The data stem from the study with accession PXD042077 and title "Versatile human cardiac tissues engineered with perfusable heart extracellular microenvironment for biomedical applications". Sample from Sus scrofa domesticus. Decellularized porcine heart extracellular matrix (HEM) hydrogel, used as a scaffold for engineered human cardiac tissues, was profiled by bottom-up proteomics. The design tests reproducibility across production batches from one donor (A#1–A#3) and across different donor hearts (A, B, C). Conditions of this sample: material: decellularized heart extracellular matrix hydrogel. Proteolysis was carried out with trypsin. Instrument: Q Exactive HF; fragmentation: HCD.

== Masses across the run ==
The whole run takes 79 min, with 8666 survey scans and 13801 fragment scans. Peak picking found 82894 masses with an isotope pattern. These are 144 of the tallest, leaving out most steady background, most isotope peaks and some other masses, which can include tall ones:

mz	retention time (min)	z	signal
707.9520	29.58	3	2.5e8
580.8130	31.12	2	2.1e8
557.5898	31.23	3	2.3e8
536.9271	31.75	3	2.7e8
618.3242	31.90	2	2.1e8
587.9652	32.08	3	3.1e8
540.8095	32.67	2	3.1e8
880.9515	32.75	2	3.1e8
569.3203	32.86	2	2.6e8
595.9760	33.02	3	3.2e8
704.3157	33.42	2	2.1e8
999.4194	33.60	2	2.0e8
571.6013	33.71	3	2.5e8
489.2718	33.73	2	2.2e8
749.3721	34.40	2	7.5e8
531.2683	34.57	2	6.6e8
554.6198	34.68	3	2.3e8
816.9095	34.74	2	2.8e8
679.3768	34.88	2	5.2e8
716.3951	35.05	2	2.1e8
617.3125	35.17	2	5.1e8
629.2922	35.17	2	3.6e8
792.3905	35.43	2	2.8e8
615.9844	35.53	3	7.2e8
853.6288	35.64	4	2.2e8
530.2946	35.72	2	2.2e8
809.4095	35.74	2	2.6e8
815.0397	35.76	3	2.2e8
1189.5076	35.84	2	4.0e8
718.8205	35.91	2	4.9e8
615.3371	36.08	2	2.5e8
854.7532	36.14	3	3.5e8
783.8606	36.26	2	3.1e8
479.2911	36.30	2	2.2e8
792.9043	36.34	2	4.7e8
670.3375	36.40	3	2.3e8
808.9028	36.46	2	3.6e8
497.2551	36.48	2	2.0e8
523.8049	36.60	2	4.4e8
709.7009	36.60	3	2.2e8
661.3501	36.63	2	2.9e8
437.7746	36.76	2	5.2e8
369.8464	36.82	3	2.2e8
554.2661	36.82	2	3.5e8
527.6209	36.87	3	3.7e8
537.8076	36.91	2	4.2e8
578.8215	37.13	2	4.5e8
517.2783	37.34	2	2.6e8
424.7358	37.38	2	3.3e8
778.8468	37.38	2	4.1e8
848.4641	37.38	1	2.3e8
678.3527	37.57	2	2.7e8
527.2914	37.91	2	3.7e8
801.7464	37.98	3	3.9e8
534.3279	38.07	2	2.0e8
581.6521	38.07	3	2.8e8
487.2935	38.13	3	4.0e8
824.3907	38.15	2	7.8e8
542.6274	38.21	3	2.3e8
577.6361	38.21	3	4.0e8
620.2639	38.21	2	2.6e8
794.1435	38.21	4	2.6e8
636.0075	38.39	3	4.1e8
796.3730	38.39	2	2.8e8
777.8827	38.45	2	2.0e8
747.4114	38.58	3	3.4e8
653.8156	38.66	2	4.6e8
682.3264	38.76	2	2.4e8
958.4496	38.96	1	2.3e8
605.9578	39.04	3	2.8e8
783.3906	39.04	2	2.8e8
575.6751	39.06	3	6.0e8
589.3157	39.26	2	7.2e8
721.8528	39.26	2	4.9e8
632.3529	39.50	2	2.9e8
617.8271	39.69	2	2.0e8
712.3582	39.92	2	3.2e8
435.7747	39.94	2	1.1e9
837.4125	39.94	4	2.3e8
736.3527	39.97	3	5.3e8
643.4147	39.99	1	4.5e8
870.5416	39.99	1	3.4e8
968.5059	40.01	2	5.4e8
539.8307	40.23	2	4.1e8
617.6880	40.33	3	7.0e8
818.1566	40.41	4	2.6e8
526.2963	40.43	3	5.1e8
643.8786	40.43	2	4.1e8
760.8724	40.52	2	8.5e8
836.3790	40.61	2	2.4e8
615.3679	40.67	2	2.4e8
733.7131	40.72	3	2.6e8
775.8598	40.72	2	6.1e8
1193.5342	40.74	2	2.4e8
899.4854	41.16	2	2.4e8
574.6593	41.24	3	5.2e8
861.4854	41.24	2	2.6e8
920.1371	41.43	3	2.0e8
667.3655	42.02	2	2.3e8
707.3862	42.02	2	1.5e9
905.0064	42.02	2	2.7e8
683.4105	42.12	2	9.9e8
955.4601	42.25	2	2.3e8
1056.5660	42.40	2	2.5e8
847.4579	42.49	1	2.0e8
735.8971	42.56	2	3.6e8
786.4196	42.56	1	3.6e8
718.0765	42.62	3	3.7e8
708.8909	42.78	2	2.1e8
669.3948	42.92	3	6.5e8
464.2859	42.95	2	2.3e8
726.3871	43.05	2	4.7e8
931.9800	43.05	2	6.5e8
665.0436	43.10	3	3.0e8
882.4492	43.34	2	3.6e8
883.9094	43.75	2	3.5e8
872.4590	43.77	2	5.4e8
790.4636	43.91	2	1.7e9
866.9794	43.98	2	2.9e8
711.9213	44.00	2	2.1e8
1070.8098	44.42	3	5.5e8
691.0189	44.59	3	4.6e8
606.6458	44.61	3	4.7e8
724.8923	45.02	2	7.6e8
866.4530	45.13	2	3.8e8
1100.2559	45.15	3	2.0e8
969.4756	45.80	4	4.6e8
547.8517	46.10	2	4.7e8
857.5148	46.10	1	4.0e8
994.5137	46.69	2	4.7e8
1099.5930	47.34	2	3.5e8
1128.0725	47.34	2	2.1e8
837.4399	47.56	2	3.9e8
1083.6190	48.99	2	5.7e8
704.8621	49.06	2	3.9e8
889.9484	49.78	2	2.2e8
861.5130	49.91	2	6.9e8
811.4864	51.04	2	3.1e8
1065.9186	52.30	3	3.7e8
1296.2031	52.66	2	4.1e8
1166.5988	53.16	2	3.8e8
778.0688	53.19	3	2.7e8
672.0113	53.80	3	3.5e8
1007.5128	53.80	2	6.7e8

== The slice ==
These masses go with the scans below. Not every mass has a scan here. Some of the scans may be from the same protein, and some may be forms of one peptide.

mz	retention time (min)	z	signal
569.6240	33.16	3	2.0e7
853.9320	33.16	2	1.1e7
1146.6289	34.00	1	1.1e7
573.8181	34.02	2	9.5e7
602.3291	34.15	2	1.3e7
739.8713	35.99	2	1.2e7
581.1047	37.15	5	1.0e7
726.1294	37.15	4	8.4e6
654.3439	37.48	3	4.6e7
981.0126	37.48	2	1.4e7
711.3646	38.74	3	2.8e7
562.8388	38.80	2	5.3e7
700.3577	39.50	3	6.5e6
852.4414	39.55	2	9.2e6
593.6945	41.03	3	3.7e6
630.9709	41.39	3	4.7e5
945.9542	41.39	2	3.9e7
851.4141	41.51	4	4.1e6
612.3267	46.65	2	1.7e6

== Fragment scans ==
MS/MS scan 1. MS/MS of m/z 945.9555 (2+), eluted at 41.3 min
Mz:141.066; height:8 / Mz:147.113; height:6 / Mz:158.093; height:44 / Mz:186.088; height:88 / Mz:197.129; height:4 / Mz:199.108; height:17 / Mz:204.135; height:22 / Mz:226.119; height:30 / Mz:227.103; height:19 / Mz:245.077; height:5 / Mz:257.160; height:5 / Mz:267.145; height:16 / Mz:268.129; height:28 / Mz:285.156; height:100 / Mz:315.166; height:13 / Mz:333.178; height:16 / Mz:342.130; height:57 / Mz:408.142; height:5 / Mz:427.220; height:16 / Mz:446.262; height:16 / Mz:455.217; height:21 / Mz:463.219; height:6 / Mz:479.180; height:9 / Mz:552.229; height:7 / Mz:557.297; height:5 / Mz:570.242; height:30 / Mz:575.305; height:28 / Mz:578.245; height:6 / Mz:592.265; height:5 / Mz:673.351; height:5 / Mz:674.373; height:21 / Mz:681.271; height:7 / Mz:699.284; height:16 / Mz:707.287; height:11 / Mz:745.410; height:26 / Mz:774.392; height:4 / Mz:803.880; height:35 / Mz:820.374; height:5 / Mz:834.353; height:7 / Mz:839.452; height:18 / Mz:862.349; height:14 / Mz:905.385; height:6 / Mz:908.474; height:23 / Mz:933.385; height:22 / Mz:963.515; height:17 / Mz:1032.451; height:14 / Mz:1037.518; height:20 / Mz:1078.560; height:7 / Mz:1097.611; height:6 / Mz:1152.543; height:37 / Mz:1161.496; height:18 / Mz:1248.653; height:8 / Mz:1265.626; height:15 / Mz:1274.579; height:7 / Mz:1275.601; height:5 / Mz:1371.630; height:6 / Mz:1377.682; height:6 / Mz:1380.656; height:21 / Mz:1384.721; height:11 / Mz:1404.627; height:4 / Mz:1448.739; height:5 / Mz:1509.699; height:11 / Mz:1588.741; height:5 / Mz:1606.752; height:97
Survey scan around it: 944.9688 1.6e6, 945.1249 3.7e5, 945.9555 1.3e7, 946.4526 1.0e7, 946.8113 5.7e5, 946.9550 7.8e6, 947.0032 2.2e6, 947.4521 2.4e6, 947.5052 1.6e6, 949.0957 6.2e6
Fragment assignments:
147.113: y1 +K
204.135: y2 +G
333.178: y3 +E
446.262: y4 +I
575.305: y5 +E
674.373: y6 +V
745.410: y7 +A
908.474: y8 +Y
1037.518: y9 +E
1152.543: y10 +D
1265.626: y11 +I
1380.656: y12 +D
1509.699: y13 +E
1606.752: y14 +P
803.880: y14(2+)
186.088: b2 +NA
285.156: b3 +V
315.166: y3-H2O
557.297: y5-H2O
1588.741: y14-H2O
267.145: b3-H2O
268.129: b3-NH3
158.093: a2
257.160: a3
197.129: VP internal
199.108: PE-CO internal
227.103: PE internal
245.077: ED internal
342.130: PED internal
408.142: DEY internal
455.217: PEDI internal
463.219: EYAV internal
479.180: DEYA internal
570.242: PEDID internal
699.284: PEDIDE internal
Plausible peptides:
#1 NAVPEDIDEYAVEIEGK [very strong]

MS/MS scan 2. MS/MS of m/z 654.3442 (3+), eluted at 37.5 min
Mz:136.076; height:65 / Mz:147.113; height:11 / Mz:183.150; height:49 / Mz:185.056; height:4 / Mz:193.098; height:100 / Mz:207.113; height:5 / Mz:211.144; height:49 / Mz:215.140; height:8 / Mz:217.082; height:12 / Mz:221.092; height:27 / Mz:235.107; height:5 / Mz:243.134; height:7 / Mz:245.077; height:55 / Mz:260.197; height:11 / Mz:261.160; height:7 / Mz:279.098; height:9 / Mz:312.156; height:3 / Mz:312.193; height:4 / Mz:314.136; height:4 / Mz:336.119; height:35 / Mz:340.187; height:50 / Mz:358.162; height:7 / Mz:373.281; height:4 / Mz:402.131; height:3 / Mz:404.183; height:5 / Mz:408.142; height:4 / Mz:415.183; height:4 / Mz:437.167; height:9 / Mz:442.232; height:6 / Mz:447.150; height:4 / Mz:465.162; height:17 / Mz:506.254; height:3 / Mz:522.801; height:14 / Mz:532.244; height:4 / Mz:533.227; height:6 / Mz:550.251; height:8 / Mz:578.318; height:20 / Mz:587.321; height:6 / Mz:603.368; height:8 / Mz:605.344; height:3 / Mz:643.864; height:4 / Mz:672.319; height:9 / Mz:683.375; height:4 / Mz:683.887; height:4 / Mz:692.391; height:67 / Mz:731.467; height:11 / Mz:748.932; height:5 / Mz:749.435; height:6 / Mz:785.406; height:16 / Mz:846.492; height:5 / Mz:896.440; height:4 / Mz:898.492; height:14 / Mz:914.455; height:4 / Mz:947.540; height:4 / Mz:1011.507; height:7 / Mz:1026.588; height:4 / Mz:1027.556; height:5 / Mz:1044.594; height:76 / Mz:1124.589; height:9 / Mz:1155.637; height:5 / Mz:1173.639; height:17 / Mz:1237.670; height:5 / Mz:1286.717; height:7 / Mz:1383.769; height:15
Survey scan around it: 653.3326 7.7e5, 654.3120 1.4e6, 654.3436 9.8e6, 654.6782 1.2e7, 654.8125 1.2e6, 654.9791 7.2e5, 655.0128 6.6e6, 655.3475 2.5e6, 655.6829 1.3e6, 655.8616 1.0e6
Fragment assignments:
147.113: y1 +K
260.197: y2 +L
373.281: y3 +I
603.368: y5 +TE
731.467: y6 +K
846.492: y7 +D
947.540: y8 +T
1044.594: y9 +P
522.801: y9(2+)
1173.639: y10 +E
587.321: y10(2+)
1286.717: y11 +L
643.864: y11(2+)
1383.769: y12 +P
692.391: y12(2+)
748.932: y13(2+) +I
221.092: b2 +GY
336.119: b3 +D
465.162: b4 +E
1026.588: y9-H2O
1155.637: y10-H2O
578.318: y10-H2O(2+)
447.150: b4-H2O
193.098: a2
437.167: a4
183.150: IP-CO internal
211.144: IP internal
215.140: EI-CO internal
217.082: TD internal
243.134: EI internal
245.077: DE internal
279.098: YD internal
314.136: PTD internal
340.187: EIP internal
358.162: DEI internal
408.142: YDE internal
442.232: PTDK internal
672.319: PTDKTE internal
136.076: immonium Y
749.435: y13(2+) iso1
Plausible peptides:
#1 GYDEIPLEPTDKTEILK [very strong]

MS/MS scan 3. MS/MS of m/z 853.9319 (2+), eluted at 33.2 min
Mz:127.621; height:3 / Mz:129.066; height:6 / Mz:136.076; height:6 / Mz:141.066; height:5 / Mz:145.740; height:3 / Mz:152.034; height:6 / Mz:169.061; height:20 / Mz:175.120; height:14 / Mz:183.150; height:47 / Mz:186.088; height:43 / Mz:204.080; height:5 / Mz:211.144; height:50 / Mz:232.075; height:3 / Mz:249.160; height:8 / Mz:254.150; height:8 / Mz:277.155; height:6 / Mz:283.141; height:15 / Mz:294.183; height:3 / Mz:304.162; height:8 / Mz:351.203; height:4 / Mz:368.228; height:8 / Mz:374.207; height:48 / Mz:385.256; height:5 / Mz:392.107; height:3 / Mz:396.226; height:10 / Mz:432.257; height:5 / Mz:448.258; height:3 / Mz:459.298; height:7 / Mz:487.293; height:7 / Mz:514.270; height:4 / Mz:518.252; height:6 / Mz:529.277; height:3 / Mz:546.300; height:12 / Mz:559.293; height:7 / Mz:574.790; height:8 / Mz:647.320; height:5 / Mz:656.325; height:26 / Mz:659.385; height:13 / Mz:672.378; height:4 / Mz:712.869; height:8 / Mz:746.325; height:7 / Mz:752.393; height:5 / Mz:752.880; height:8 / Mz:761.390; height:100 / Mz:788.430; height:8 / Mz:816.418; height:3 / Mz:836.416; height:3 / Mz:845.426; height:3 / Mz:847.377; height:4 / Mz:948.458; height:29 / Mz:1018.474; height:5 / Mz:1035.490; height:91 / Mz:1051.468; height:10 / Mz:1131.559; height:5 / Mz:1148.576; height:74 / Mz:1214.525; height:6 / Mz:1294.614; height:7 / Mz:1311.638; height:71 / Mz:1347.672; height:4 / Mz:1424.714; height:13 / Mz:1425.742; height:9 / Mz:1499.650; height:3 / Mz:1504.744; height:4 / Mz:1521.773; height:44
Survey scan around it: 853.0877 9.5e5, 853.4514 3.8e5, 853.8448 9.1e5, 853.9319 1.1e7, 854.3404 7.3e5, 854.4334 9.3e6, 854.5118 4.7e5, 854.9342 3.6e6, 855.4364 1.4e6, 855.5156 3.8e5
Fragment assignments:
175.120: y1 +R
304.162: y2 +E
432.257: y3 +K
546.300: y4 +N
659.385: y5 +L
788.430: y6 +E
948.458: y7 +C[Carbamidomethyl]
1035.490: y8 +S
518.252: y8(2+)
1148.576: y9 +L
574.790: y9(2+)
1311.638: y10 +Y
656.325: y10(2+)
1424.714: y11 +L
712.869: y11(2+)
1521.773: y12 +P
761.390: y12(2+)
186.088: b2 +GQ
283.141: b3 +P
396.226: b4 +L
559.293: b5 +Y
672.378: b6 +L
529.277: y4-NH3
1018.474: y8-NH3
1131.559: y9-NH3
1294.614: y10-NH3
647.320: y10-H2O(2+)
1504.744: y12-NH3
752.393: y12-H2O(2+)
752.880: y12-NH3(2+)
816.418: y13-H2O(2+)
169.061: b2-NH3
368.228: a4
845.426: precursor-NH3(2+)
183.150: PL-CO internal
211.144: PL internal
249.160: LY-CO internal
277.155: LY internal
374.207: PLY internal
487.293: PLYL internal
136.076: immonium Y
Plausible peptides:
#1 GQPLYLSC[Carbamidomethyl]ELNKER [very strong]
Probable second peptide in the scan: C[Carbamidomethyl]AC[Carbamidomethyl]TYGFTGPQC[Carbamidomethyl]ER (2+), giving b2 232.075, b3 392.107, y6 746.325, y7 847.377, y9 1051.468, y10 1214.525

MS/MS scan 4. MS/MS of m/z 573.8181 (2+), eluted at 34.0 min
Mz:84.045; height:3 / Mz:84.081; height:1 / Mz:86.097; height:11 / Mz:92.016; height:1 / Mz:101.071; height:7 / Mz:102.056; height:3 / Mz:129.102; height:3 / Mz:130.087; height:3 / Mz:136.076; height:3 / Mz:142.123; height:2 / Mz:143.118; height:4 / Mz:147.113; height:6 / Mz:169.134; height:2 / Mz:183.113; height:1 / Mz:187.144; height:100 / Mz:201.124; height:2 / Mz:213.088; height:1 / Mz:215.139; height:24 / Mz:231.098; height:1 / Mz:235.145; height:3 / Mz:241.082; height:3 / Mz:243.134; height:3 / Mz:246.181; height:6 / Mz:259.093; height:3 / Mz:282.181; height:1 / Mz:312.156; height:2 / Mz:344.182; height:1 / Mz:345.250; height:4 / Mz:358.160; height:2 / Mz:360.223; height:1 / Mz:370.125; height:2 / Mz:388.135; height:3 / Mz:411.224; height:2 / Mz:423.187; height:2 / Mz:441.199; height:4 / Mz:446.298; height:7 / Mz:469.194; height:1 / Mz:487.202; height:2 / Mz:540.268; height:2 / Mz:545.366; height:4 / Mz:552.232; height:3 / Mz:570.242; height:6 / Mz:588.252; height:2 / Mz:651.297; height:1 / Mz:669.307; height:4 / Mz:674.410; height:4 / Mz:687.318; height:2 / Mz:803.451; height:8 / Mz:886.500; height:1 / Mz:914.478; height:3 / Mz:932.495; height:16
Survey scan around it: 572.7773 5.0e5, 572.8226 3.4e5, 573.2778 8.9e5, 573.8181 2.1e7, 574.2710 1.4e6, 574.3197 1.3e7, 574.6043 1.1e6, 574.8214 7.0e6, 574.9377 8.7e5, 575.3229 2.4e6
Fragment assignments:
147.113: y1 +K
246.181: y2 +V
345.250: y3 +V
446.298: y4 +T
545.366: y5 +V
674.410: y6 +E
803.451: y7 +E
932.495: y8 +E
215.139: b2 +TL
344.182: b3 +E
129.102: y1-H2O
130.087: y1-NH3
914.478: y8-H2O
187.144: a2
183.113: VT-H2O internal
201.124: VT internal
231.098: EE-CO internal
241.082: EE-H2O internal
243.134: LE internal
259.093: EE internal
358.160: EEV internal
370.125: EEE-H2O internal
388.135: EEE internal
487.202: EEEV internal
84.045: immonium E-H2O
84.081: immonium K-NH3
86.097: immonium L/I
102.056: immonium E
Plausible peptides:
#1 TLEEEVTVVK [very strong]

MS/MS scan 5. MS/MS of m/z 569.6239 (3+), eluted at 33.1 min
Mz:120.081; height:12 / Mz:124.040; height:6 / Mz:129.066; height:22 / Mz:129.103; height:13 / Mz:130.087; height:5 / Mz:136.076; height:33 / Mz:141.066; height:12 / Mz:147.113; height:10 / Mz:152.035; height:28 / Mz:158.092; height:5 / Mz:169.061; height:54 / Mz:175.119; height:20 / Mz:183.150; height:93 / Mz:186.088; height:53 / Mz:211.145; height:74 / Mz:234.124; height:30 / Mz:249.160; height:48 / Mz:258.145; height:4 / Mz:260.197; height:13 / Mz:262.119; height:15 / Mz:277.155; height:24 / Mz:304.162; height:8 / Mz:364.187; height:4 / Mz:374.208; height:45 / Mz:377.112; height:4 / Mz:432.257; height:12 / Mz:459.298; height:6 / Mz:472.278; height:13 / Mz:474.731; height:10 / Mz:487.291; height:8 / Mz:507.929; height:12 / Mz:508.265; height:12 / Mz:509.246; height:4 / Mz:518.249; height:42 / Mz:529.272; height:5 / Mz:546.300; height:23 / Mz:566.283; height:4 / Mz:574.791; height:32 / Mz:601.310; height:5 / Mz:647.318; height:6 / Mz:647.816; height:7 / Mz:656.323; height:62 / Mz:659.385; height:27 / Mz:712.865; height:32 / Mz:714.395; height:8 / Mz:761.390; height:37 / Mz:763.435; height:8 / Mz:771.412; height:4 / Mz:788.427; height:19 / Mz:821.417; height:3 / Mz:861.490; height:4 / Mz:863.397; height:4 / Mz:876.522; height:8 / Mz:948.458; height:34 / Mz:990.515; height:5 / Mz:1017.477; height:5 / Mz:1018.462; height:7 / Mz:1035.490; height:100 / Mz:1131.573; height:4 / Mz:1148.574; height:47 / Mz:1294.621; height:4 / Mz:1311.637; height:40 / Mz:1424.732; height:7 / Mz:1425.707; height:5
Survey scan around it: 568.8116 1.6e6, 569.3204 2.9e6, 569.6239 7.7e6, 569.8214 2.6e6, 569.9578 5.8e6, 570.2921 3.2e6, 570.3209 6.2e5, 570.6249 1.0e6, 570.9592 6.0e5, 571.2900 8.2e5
Same neutral mass as scan 3, at another charge and at about the same time. Recurring here: that scan's y8(2+), y9, y9(2+), y10, y10(2+), y11, y11(2+) and y12(2+).
Fragment assignments:
175.119: y1 +R
304.162: y2 +E
432.257: y3 +K
546.300: y4 +N
659.385: y5 +L
788.427: y6 +E
948.458: y7 +C[Carbamidomethyl]
474.731: y7(2+)
1035.490: y8 +S
518.249: y8(2+)
1148.574: y9 +L
574.791: y9(2+)
1311.637: y10 +Y
656.323: y10(2+)
1424.732: y11 +L
712.865: y11(2+)
761.390: y12(2+) +P
507.929: y12(3+)
186.088: b2 +GQ
529.272: y4-NH3
1017.477: y8-H2O
1018.462: y8-NH3
509.246: y8-H2O(2+)
566.283: y9-NH3(2+)
1294.621: y10-NH3
647.318: y10-H2O(2+)
169.061: b2-NH3
158.092: a2
183.150: PL-CO internal
211.145: PL internal
249.160: LY-CO internal
258.145: KE internal
277.155: LY internal
364.187: YLS internal
374.208: PLY internal
377.112: SC[Carbamidomethyl]E internal
487.291: PLYL internal
136.076: immonium Y
508.265: y12(3+) iso1
647.816: y10-H2O(2+) iso1
Plausible peptides:
#1 GQPLYLSC[Carbamidomethyl]ELNKER [very strong]

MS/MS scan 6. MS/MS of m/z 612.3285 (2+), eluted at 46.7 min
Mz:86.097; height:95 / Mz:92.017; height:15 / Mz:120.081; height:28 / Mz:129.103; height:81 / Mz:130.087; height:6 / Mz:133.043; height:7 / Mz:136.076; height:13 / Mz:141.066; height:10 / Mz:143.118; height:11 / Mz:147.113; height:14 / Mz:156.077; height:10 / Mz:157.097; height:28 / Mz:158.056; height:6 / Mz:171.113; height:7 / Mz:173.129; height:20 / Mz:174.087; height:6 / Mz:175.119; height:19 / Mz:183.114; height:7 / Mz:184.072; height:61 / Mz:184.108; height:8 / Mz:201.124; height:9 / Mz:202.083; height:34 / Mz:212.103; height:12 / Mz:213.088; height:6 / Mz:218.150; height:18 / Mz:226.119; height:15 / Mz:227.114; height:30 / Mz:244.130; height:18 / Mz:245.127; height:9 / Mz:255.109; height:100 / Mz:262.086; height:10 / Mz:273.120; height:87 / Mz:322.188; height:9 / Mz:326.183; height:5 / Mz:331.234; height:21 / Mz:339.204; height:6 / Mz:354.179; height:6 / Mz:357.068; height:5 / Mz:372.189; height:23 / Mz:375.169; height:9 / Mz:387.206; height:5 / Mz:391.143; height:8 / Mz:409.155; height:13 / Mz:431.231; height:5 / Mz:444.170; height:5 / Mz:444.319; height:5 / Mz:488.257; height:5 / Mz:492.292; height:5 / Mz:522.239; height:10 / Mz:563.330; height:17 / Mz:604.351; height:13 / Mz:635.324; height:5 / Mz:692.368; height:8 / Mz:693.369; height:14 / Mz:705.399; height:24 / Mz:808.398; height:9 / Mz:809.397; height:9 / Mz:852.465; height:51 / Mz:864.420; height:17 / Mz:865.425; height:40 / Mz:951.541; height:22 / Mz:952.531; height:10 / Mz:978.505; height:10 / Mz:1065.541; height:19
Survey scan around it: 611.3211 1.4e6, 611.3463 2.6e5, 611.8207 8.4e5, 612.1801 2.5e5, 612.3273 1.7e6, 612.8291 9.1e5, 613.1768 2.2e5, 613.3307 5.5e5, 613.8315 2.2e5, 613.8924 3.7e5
Fragment assignments:
147.113: y1 +K
218.150: y2 +A
331.234: y3 +L
444.319: y4 +I
604.351: y5 +C[Carbamidomethyl]
705.399: y6 +T
852.465: y7 +F
951.541: y8 +V
202.083: b2 +[Carbamyl]-GT
273.120: b3 +A
372.189: b4 +V
129.103: y1-H2O
130.087: y1-NH3
201.124: y2-NH3
184.072: b2-H2O
255.109: b3-H2O
354.179: b4-H2O
174.087: a2
245.127: a3
143.118: AV-CO internal
171.113: AV internal
262.086: TC[Carbamidomethyl] internal
375.169: TC[Carbamidomethyl]I internal
387.206: C[Carbamidomethyl]IL internal
391.143: FTC[Carbamidomethyl]-H2O internal
409.155: FTC[Carbamidomethyl] internal
488.257: TC[Carbamidomethyl]IL internal
522.239: FTC[Carbamidomethyl]I internal
86.097: immonium L/I
120.081: immonium F
133.043: immonium C(cam)
Plausible peptides:
#1 [Carbamyl]-GTAVFTC[Carbamidomethyl]ILAK [strong]

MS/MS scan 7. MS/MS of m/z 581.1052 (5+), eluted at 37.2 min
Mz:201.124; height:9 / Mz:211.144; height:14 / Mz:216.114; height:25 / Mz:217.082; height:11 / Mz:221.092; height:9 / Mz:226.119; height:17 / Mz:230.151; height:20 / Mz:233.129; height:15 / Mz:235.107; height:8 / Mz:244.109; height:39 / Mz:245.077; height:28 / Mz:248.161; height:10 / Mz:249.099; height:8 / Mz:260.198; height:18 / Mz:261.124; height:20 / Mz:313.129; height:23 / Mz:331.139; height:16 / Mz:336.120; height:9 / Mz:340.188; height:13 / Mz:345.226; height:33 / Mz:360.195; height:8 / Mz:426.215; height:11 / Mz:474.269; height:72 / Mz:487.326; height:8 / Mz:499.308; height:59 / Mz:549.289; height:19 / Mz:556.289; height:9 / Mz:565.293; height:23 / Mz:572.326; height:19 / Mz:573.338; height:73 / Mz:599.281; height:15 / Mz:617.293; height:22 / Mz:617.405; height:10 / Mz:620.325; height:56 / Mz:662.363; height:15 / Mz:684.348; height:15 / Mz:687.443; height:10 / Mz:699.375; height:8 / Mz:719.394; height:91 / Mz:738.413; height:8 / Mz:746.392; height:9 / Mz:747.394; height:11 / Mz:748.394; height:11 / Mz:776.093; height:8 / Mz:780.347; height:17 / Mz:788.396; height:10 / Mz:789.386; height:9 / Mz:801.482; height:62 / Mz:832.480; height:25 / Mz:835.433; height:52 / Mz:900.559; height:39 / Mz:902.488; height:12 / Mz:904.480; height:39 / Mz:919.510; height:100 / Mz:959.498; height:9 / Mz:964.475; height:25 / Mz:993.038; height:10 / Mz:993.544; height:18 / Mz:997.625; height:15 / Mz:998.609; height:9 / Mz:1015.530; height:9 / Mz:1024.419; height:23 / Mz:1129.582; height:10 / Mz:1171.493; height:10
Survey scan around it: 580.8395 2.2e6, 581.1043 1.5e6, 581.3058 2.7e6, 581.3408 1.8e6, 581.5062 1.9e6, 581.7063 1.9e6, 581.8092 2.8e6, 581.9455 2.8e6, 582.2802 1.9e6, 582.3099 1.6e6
Compared with scan 2, this peptide measures about 940.48 Da heavier. Recurring here: scan 2's b2, b3 and y2. Moved by the same mass, divided by the ion's charge: that scan's y9(2+) to 993.038 (y17(2+) here).
Fragment assignments:
260.198: y2 +LK
959.498: y8
993.038: y17(2+)
662.363: y17(3+)
221.092: b2 +GY
336.120: b3 +D
789.386: b21(3+)
993.544: y17(2+) iso1
Plausible peptides:
#1 GYDEIPLEPTDKTEILKDGNHLYLK [strong]
Probable second peptide in the scan: NKDTGTYEDFVEGLR (3+), giving y3 345.226, y4 474.269, y5 573.338, b6 617.293, y7 835.433, y8 964.475, b9 1024.419, b10 1171.493

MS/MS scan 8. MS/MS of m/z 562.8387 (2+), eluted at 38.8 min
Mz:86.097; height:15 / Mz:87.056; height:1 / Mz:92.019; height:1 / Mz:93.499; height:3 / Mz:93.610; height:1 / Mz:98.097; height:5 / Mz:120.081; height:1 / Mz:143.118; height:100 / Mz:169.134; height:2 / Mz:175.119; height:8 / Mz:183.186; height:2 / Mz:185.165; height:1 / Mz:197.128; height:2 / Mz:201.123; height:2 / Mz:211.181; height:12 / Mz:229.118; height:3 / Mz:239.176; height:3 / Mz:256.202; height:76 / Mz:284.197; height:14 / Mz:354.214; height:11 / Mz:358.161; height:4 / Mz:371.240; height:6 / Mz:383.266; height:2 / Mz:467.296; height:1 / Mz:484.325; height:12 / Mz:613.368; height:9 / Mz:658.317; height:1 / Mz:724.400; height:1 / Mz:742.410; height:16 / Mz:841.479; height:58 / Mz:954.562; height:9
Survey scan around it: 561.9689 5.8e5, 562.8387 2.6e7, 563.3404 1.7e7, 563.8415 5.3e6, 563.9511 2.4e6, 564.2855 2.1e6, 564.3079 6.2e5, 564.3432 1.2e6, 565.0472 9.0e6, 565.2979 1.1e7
Fragment assignments:
175.119: y1 +R
371.240: y3 +PV
484.325: y4 +L
613.368: y5 +E
742.410: y6 +E
841.479: y7 +V
954.562: y8 +I
284.197: b2 +[Carbamidomethyl]-LI
383.266: b3 +V
354.214: y3-NH3
467.296: y4-NH3
724.400: y6-H2O
143.118: a1
256.202: a2
169.134: PV-CO internal
197.128: PV internal
201.123: VE-CO internal
229.118: VE internal
358.161: VEE internal
86.097: immonium L/I
Plausible peptides:
#1 [Carbamidomethyl]-LIVEELPVR [strong]

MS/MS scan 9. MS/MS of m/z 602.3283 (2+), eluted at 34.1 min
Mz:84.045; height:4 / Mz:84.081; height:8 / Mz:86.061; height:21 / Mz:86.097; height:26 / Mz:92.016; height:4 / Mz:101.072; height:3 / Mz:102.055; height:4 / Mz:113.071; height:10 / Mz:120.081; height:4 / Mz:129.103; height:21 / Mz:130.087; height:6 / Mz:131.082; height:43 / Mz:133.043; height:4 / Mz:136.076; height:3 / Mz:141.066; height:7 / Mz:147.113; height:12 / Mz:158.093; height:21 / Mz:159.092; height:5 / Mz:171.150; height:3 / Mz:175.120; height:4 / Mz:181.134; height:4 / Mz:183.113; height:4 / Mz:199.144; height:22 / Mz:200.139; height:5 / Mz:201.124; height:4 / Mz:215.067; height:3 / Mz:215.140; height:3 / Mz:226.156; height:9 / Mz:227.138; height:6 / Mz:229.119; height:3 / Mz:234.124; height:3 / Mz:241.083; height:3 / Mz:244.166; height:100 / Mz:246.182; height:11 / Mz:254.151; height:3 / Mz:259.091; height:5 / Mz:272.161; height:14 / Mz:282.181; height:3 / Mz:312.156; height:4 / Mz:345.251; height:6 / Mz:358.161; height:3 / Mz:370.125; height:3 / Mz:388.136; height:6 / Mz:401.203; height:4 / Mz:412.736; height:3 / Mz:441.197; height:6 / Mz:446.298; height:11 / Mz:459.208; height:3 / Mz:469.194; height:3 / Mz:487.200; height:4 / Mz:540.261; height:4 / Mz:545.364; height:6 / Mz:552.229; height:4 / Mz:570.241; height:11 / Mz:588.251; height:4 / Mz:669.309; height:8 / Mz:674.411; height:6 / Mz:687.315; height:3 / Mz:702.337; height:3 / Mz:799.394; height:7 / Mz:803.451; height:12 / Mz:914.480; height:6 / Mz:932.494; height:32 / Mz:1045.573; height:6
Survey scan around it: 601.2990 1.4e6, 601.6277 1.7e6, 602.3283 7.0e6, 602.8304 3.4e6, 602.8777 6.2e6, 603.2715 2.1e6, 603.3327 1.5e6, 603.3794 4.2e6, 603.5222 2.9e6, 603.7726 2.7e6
Relative to scan 4, this peptide measures about 57.02 Da heavier. Recurring here: that scan's y1, y2, y3, y4, y5, y6, y7 and y8. Shifted by that mass: that scan's b2 to 272.161, b3 to 401.203.
Fragment assignments:
147.113: y1 +K
246.182: y2 +V
345.251: y3 +V
446.298: y4 +T
545.364: y5 +V
674.411: y6 +E
803.451: y7 +E
932.494: y8 +E
1045.573: y9 +L
272.161: b2 +[Carbamidomethyl]-TL
401.203: b3 +E
129.103: y1-H2O
130.087: y1-NH3
914.480: y8-H2O
254.151: b2-H2O
131.082: a1
244.166: a2
171.150: VV-CO internal
183.113: VT-H2O internal
199.144: VV internal
201.124: VT internal
229.119: EV internal
241.083: EE-H2O internal
259.091: EE internal
358.161: EEV internal
370.125: EEE-H2O internal
388.136: EEE internal
459.208: EEVT internal
84.045: immonium E-H2O
84.081: immonium K-NH3
86.097: immonium L/I
102.055: immonium E
Plausible peptides:
#1 [Carbamidomethyl]-TLEEEVTVVK [moderate]

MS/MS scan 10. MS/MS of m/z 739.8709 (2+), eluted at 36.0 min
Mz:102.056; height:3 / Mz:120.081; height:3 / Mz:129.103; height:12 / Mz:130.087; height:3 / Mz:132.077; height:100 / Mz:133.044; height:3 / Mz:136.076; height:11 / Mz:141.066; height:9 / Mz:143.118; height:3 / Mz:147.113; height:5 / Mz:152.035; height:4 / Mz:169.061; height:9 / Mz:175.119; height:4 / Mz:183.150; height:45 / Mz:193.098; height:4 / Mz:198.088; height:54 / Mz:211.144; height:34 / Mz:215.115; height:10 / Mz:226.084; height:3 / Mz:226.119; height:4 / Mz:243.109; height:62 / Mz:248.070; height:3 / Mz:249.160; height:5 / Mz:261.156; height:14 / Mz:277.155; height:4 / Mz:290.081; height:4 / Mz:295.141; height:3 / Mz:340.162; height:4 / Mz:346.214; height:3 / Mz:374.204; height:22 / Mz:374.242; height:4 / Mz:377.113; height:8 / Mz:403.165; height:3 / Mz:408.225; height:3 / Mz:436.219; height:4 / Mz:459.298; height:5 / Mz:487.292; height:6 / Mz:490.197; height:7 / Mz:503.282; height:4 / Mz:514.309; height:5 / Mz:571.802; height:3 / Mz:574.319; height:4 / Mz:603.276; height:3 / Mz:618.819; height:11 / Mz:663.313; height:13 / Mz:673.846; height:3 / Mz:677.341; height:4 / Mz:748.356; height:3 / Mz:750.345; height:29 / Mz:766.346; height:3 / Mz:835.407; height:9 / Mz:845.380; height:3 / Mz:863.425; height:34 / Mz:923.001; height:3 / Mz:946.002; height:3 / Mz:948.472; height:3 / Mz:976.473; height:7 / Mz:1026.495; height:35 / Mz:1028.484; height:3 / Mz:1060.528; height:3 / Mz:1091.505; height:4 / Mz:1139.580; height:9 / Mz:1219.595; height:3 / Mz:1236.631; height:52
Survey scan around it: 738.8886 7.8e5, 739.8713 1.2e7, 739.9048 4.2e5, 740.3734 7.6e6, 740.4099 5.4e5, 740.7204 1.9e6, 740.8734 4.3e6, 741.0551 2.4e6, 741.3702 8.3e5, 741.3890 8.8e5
Fragment assignments:
147.113: y1 +K
261.156: y2 +N
374.242: y3 +L
503.282: y4 +E
663.313: y5 +C[Carbamidomethyl]
750.345: y6 +S
863.425: y7 +L
1026.495: y8 +Y
1139.580: y9 +L
1236.631: y10 +P
618.819: y10(2+)
243.109: b2 +[Carbamidomethyl]-GQ
340.162: b3 +P
129.103: y1-H2O
130.087: y1-NH3
1219.595: y10-NH3
673.846: y11-H2O(2+)
226.084: b2-NH3
436.219: b4-NH3
215.115: a2
183.150: PL-CO internal
211.144: PL internal
226.119: QP internal
248.070: SC[Carbamidomethyl] internal
249.160: LY-CO internal
277.155: LY internal
290.081: C[Carbamidomethyl]E internal
377.113: SC[Carbamidomethyl]E internal
403.165: C[Carbamidomethyl]EL internal
487.292: PLYL internal
490.197: LSC[Carbamidomethyl]E internal
102.056: immonium E
133.044: immonium C(cam)
136.076: immonium Y
Plausible peptides:
#1 [Carbamidomethyl]-GQPLYLSC[Carbamidomethyl]ELNK [weak]

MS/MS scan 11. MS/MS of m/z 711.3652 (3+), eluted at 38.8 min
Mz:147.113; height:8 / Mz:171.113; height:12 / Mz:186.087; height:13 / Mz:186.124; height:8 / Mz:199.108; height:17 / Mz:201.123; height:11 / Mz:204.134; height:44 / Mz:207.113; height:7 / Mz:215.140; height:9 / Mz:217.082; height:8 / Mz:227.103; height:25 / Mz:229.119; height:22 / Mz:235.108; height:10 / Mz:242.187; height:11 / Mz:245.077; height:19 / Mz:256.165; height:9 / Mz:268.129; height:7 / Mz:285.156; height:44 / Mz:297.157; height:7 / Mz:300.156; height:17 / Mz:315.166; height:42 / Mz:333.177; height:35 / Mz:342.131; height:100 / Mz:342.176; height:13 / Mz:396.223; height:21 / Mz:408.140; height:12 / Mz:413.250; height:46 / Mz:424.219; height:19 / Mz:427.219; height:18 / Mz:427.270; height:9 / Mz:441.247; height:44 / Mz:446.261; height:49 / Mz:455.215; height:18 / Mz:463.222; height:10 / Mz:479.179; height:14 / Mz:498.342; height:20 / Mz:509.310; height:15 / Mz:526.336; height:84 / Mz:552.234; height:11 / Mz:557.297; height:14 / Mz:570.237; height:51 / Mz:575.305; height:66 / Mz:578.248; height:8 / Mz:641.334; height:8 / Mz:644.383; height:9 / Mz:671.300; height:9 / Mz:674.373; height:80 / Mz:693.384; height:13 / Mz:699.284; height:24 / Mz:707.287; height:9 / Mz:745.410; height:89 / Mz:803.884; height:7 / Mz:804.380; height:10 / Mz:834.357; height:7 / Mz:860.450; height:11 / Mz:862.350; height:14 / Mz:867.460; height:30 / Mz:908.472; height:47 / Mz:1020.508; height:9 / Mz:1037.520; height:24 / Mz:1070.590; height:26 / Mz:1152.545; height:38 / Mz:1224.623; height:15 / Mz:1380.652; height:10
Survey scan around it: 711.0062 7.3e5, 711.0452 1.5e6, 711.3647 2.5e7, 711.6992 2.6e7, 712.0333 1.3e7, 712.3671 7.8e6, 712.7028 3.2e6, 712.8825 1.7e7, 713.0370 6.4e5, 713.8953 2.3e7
Compared with scan 1, the neutral mass is about 241.18 Da heavier. The peaks in common include scan 1's y5, y6, y7, y8, y9, y10, y12 and y14(2+). Moved by the same mass: that scan's b2 to 427.270 (b4 here), b3 to 526.336 (b5 here).
Fragment assignments:
147.113: y1 +K
204.134: y2 +G
333.177: y3 +E
446.261: y4 +I
575.305: y5 +E
674.373: y6 +V
745.410: y7 +A
908.472: y8 +Y
1037.520: y9 +E
1152.545: y10 +D
1380.652: y12 +DI
803.884: y14(2+) +PE
242.187: b2 +IK
427.270: b4 +NA
526.336: b5 +V
867.460: b8 +PED
1224.623: b11 +IDE
186.124: y2-H2O
315.166: y3-H2O
557.297: y5-H2O
509.310: b5-NH3
498.342: a5
171.113: AV internal
186.087: NA internal
199.108: PE-CO internal
201.123: DI-CO internal
207.113: YA-CO internal
217.082: ED-CO internal
227.103: PE internal
229.119: DI internal
235.108: YA internal
245.077: ED internal
285.156: NAV internal
300.156: AVE internal
342.131: PED internal
408.140: DEY internal
413.250: KNAV internal
455.215: PEDI internal
463.222: EYAV internal
479.179: DEYA internal
699.284: PEDIDE internal
804.380: y14(2+) iso1
Plausible peptides:
#1 IKNAVPEDIDEYAVEIEGK [very strong]

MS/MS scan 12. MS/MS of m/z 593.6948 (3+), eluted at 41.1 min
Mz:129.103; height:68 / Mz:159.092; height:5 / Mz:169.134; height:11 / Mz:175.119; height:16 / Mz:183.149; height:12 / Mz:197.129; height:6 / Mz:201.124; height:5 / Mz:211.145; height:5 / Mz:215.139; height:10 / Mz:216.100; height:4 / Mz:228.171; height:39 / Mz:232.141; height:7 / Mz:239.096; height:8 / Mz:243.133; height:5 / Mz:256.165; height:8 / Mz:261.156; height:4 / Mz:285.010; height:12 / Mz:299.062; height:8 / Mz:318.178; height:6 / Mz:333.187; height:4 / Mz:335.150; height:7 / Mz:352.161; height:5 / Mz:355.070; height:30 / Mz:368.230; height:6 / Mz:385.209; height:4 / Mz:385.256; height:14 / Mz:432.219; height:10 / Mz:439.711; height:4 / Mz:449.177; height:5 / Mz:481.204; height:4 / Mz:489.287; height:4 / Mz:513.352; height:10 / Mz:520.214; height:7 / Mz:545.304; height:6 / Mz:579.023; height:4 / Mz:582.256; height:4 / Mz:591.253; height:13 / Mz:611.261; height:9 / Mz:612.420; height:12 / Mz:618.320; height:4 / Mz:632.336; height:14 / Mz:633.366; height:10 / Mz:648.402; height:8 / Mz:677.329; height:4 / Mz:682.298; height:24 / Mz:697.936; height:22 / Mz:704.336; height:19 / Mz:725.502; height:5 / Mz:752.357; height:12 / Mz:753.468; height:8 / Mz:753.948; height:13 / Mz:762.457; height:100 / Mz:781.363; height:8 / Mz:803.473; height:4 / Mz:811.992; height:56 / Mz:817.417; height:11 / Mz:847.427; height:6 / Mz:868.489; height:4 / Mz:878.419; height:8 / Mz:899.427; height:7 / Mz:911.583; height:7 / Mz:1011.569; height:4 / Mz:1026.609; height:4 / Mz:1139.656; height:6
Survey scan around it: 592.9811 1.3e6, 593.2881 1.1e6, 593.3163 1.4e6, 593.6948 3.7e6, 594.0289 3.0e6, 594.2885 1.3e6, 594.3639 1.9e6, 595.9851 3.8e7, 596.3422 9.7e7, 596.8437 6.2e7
Fragment assignments:
175.119: y1 +R
385.256: y3 +PI
513.352: y4 +K
612.420: y5 +V
725.502: y6 +L
911.583: y7 +W
1026.609: y8 +D
648.402: y10(2+) +IR
697.936: y11(2+) +V
762.457: y12(2+) +E
811.992: y13(2+) +V
256.165: b2 +[Carbamidomethyl]-VV
385.209: b3 +E
753.468: b6 +VIR
868.489: b7 +D
368.230: y3-NH3
753.948: y12-NH3(2+)
803.473: y13-NH3(2+)
129.103: a1
228.171: a2
183.149: PI-CO internal
211.145: PI internal
159.092: immonium W
Plausible peptides:
#1 [Carbamidomethyl]-VVEVIRDWLVKPIR [strong]

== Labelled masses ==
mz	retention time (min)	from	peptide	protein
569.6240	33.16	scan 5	GQPLYLSC[Carbamidomethyl]ELNKER	Titin (A0A8D0P1X1)
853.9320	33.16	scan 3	GQPLYLSC[Carbamidomethyl]ELNKER	Titin (A0A8D0P1X1)
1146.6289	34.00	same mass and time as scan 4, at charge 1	TLEEEVTVVK	Titin (A0A8D0P1X1)
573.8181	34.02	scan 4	TLEEEVTVVK	Titin (A0A8D0P1X1)
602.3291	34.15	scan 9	[Carbamidomethyl]-TLEEEVTVVK (uncertain)	Titin (A0A8D0P1X1), if the peptide is right
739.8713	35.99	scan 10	[Carbamidomethyl]-GQPLYLSC[Carbamidomethyl]ELNK (uncertain)	Titin (A0A8D0P1X1), if the peptide is right
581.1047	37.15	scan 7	GYDEIPLEPTDKTEILKDGNHLYLK	Titin (A0A8D0P1X1)
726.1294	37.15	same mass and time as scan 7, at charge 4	GYDEIPLEPTDKTEILKDGNHLYLK	Titin (A0A8D0P1X1)
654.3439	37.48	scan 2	GYDEIPLEPTDKTEILK	Titin (A0A8D0P1X1)
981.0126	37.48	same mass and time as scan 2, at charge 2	GYDEIPLEPTDKTEILK	Titin (A0A8D0P1X1)
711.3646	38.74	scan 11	IKNAVPEDIDEYAVEIEGK	Titin (A0A8D0P1X1)
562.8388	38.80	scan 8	[Carbamidomethyl]-LIVEELPVR	Titin (A0A8D0P1X1)
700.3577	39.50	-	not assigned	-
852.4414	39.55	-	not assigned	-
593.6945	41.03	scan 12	[Carbamidomethyl]-VVEVIRDWLVKPIR	Titin (A0A8D0P1X1)
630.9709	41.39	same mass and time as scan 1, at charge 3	NAVPEDIDEYAVEIEGK	Titin (A0A8D0P1X1)
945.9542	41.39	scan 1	NAVPEDIDEYAVEIEGK	Titin (A0A8D0P1X1)
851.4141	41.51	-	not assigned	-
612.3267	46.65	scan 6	[Carbamyl]-GTAVFTC[Carbamidomethyl]ILAK	Titin (A0A8D0P1X1)

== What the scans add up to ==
- Scans 1, 2, 3, 4, 5, 6, 7, 8, 11 and 12: 9 peptides of Titin (A0A8D0P1X1). These scans cover residues 4813-4821, 4825-4848, 4908-4921, 4929-4939 and 4949-4992 of its 27034 residues. Scans 9 and 10 may belong here too.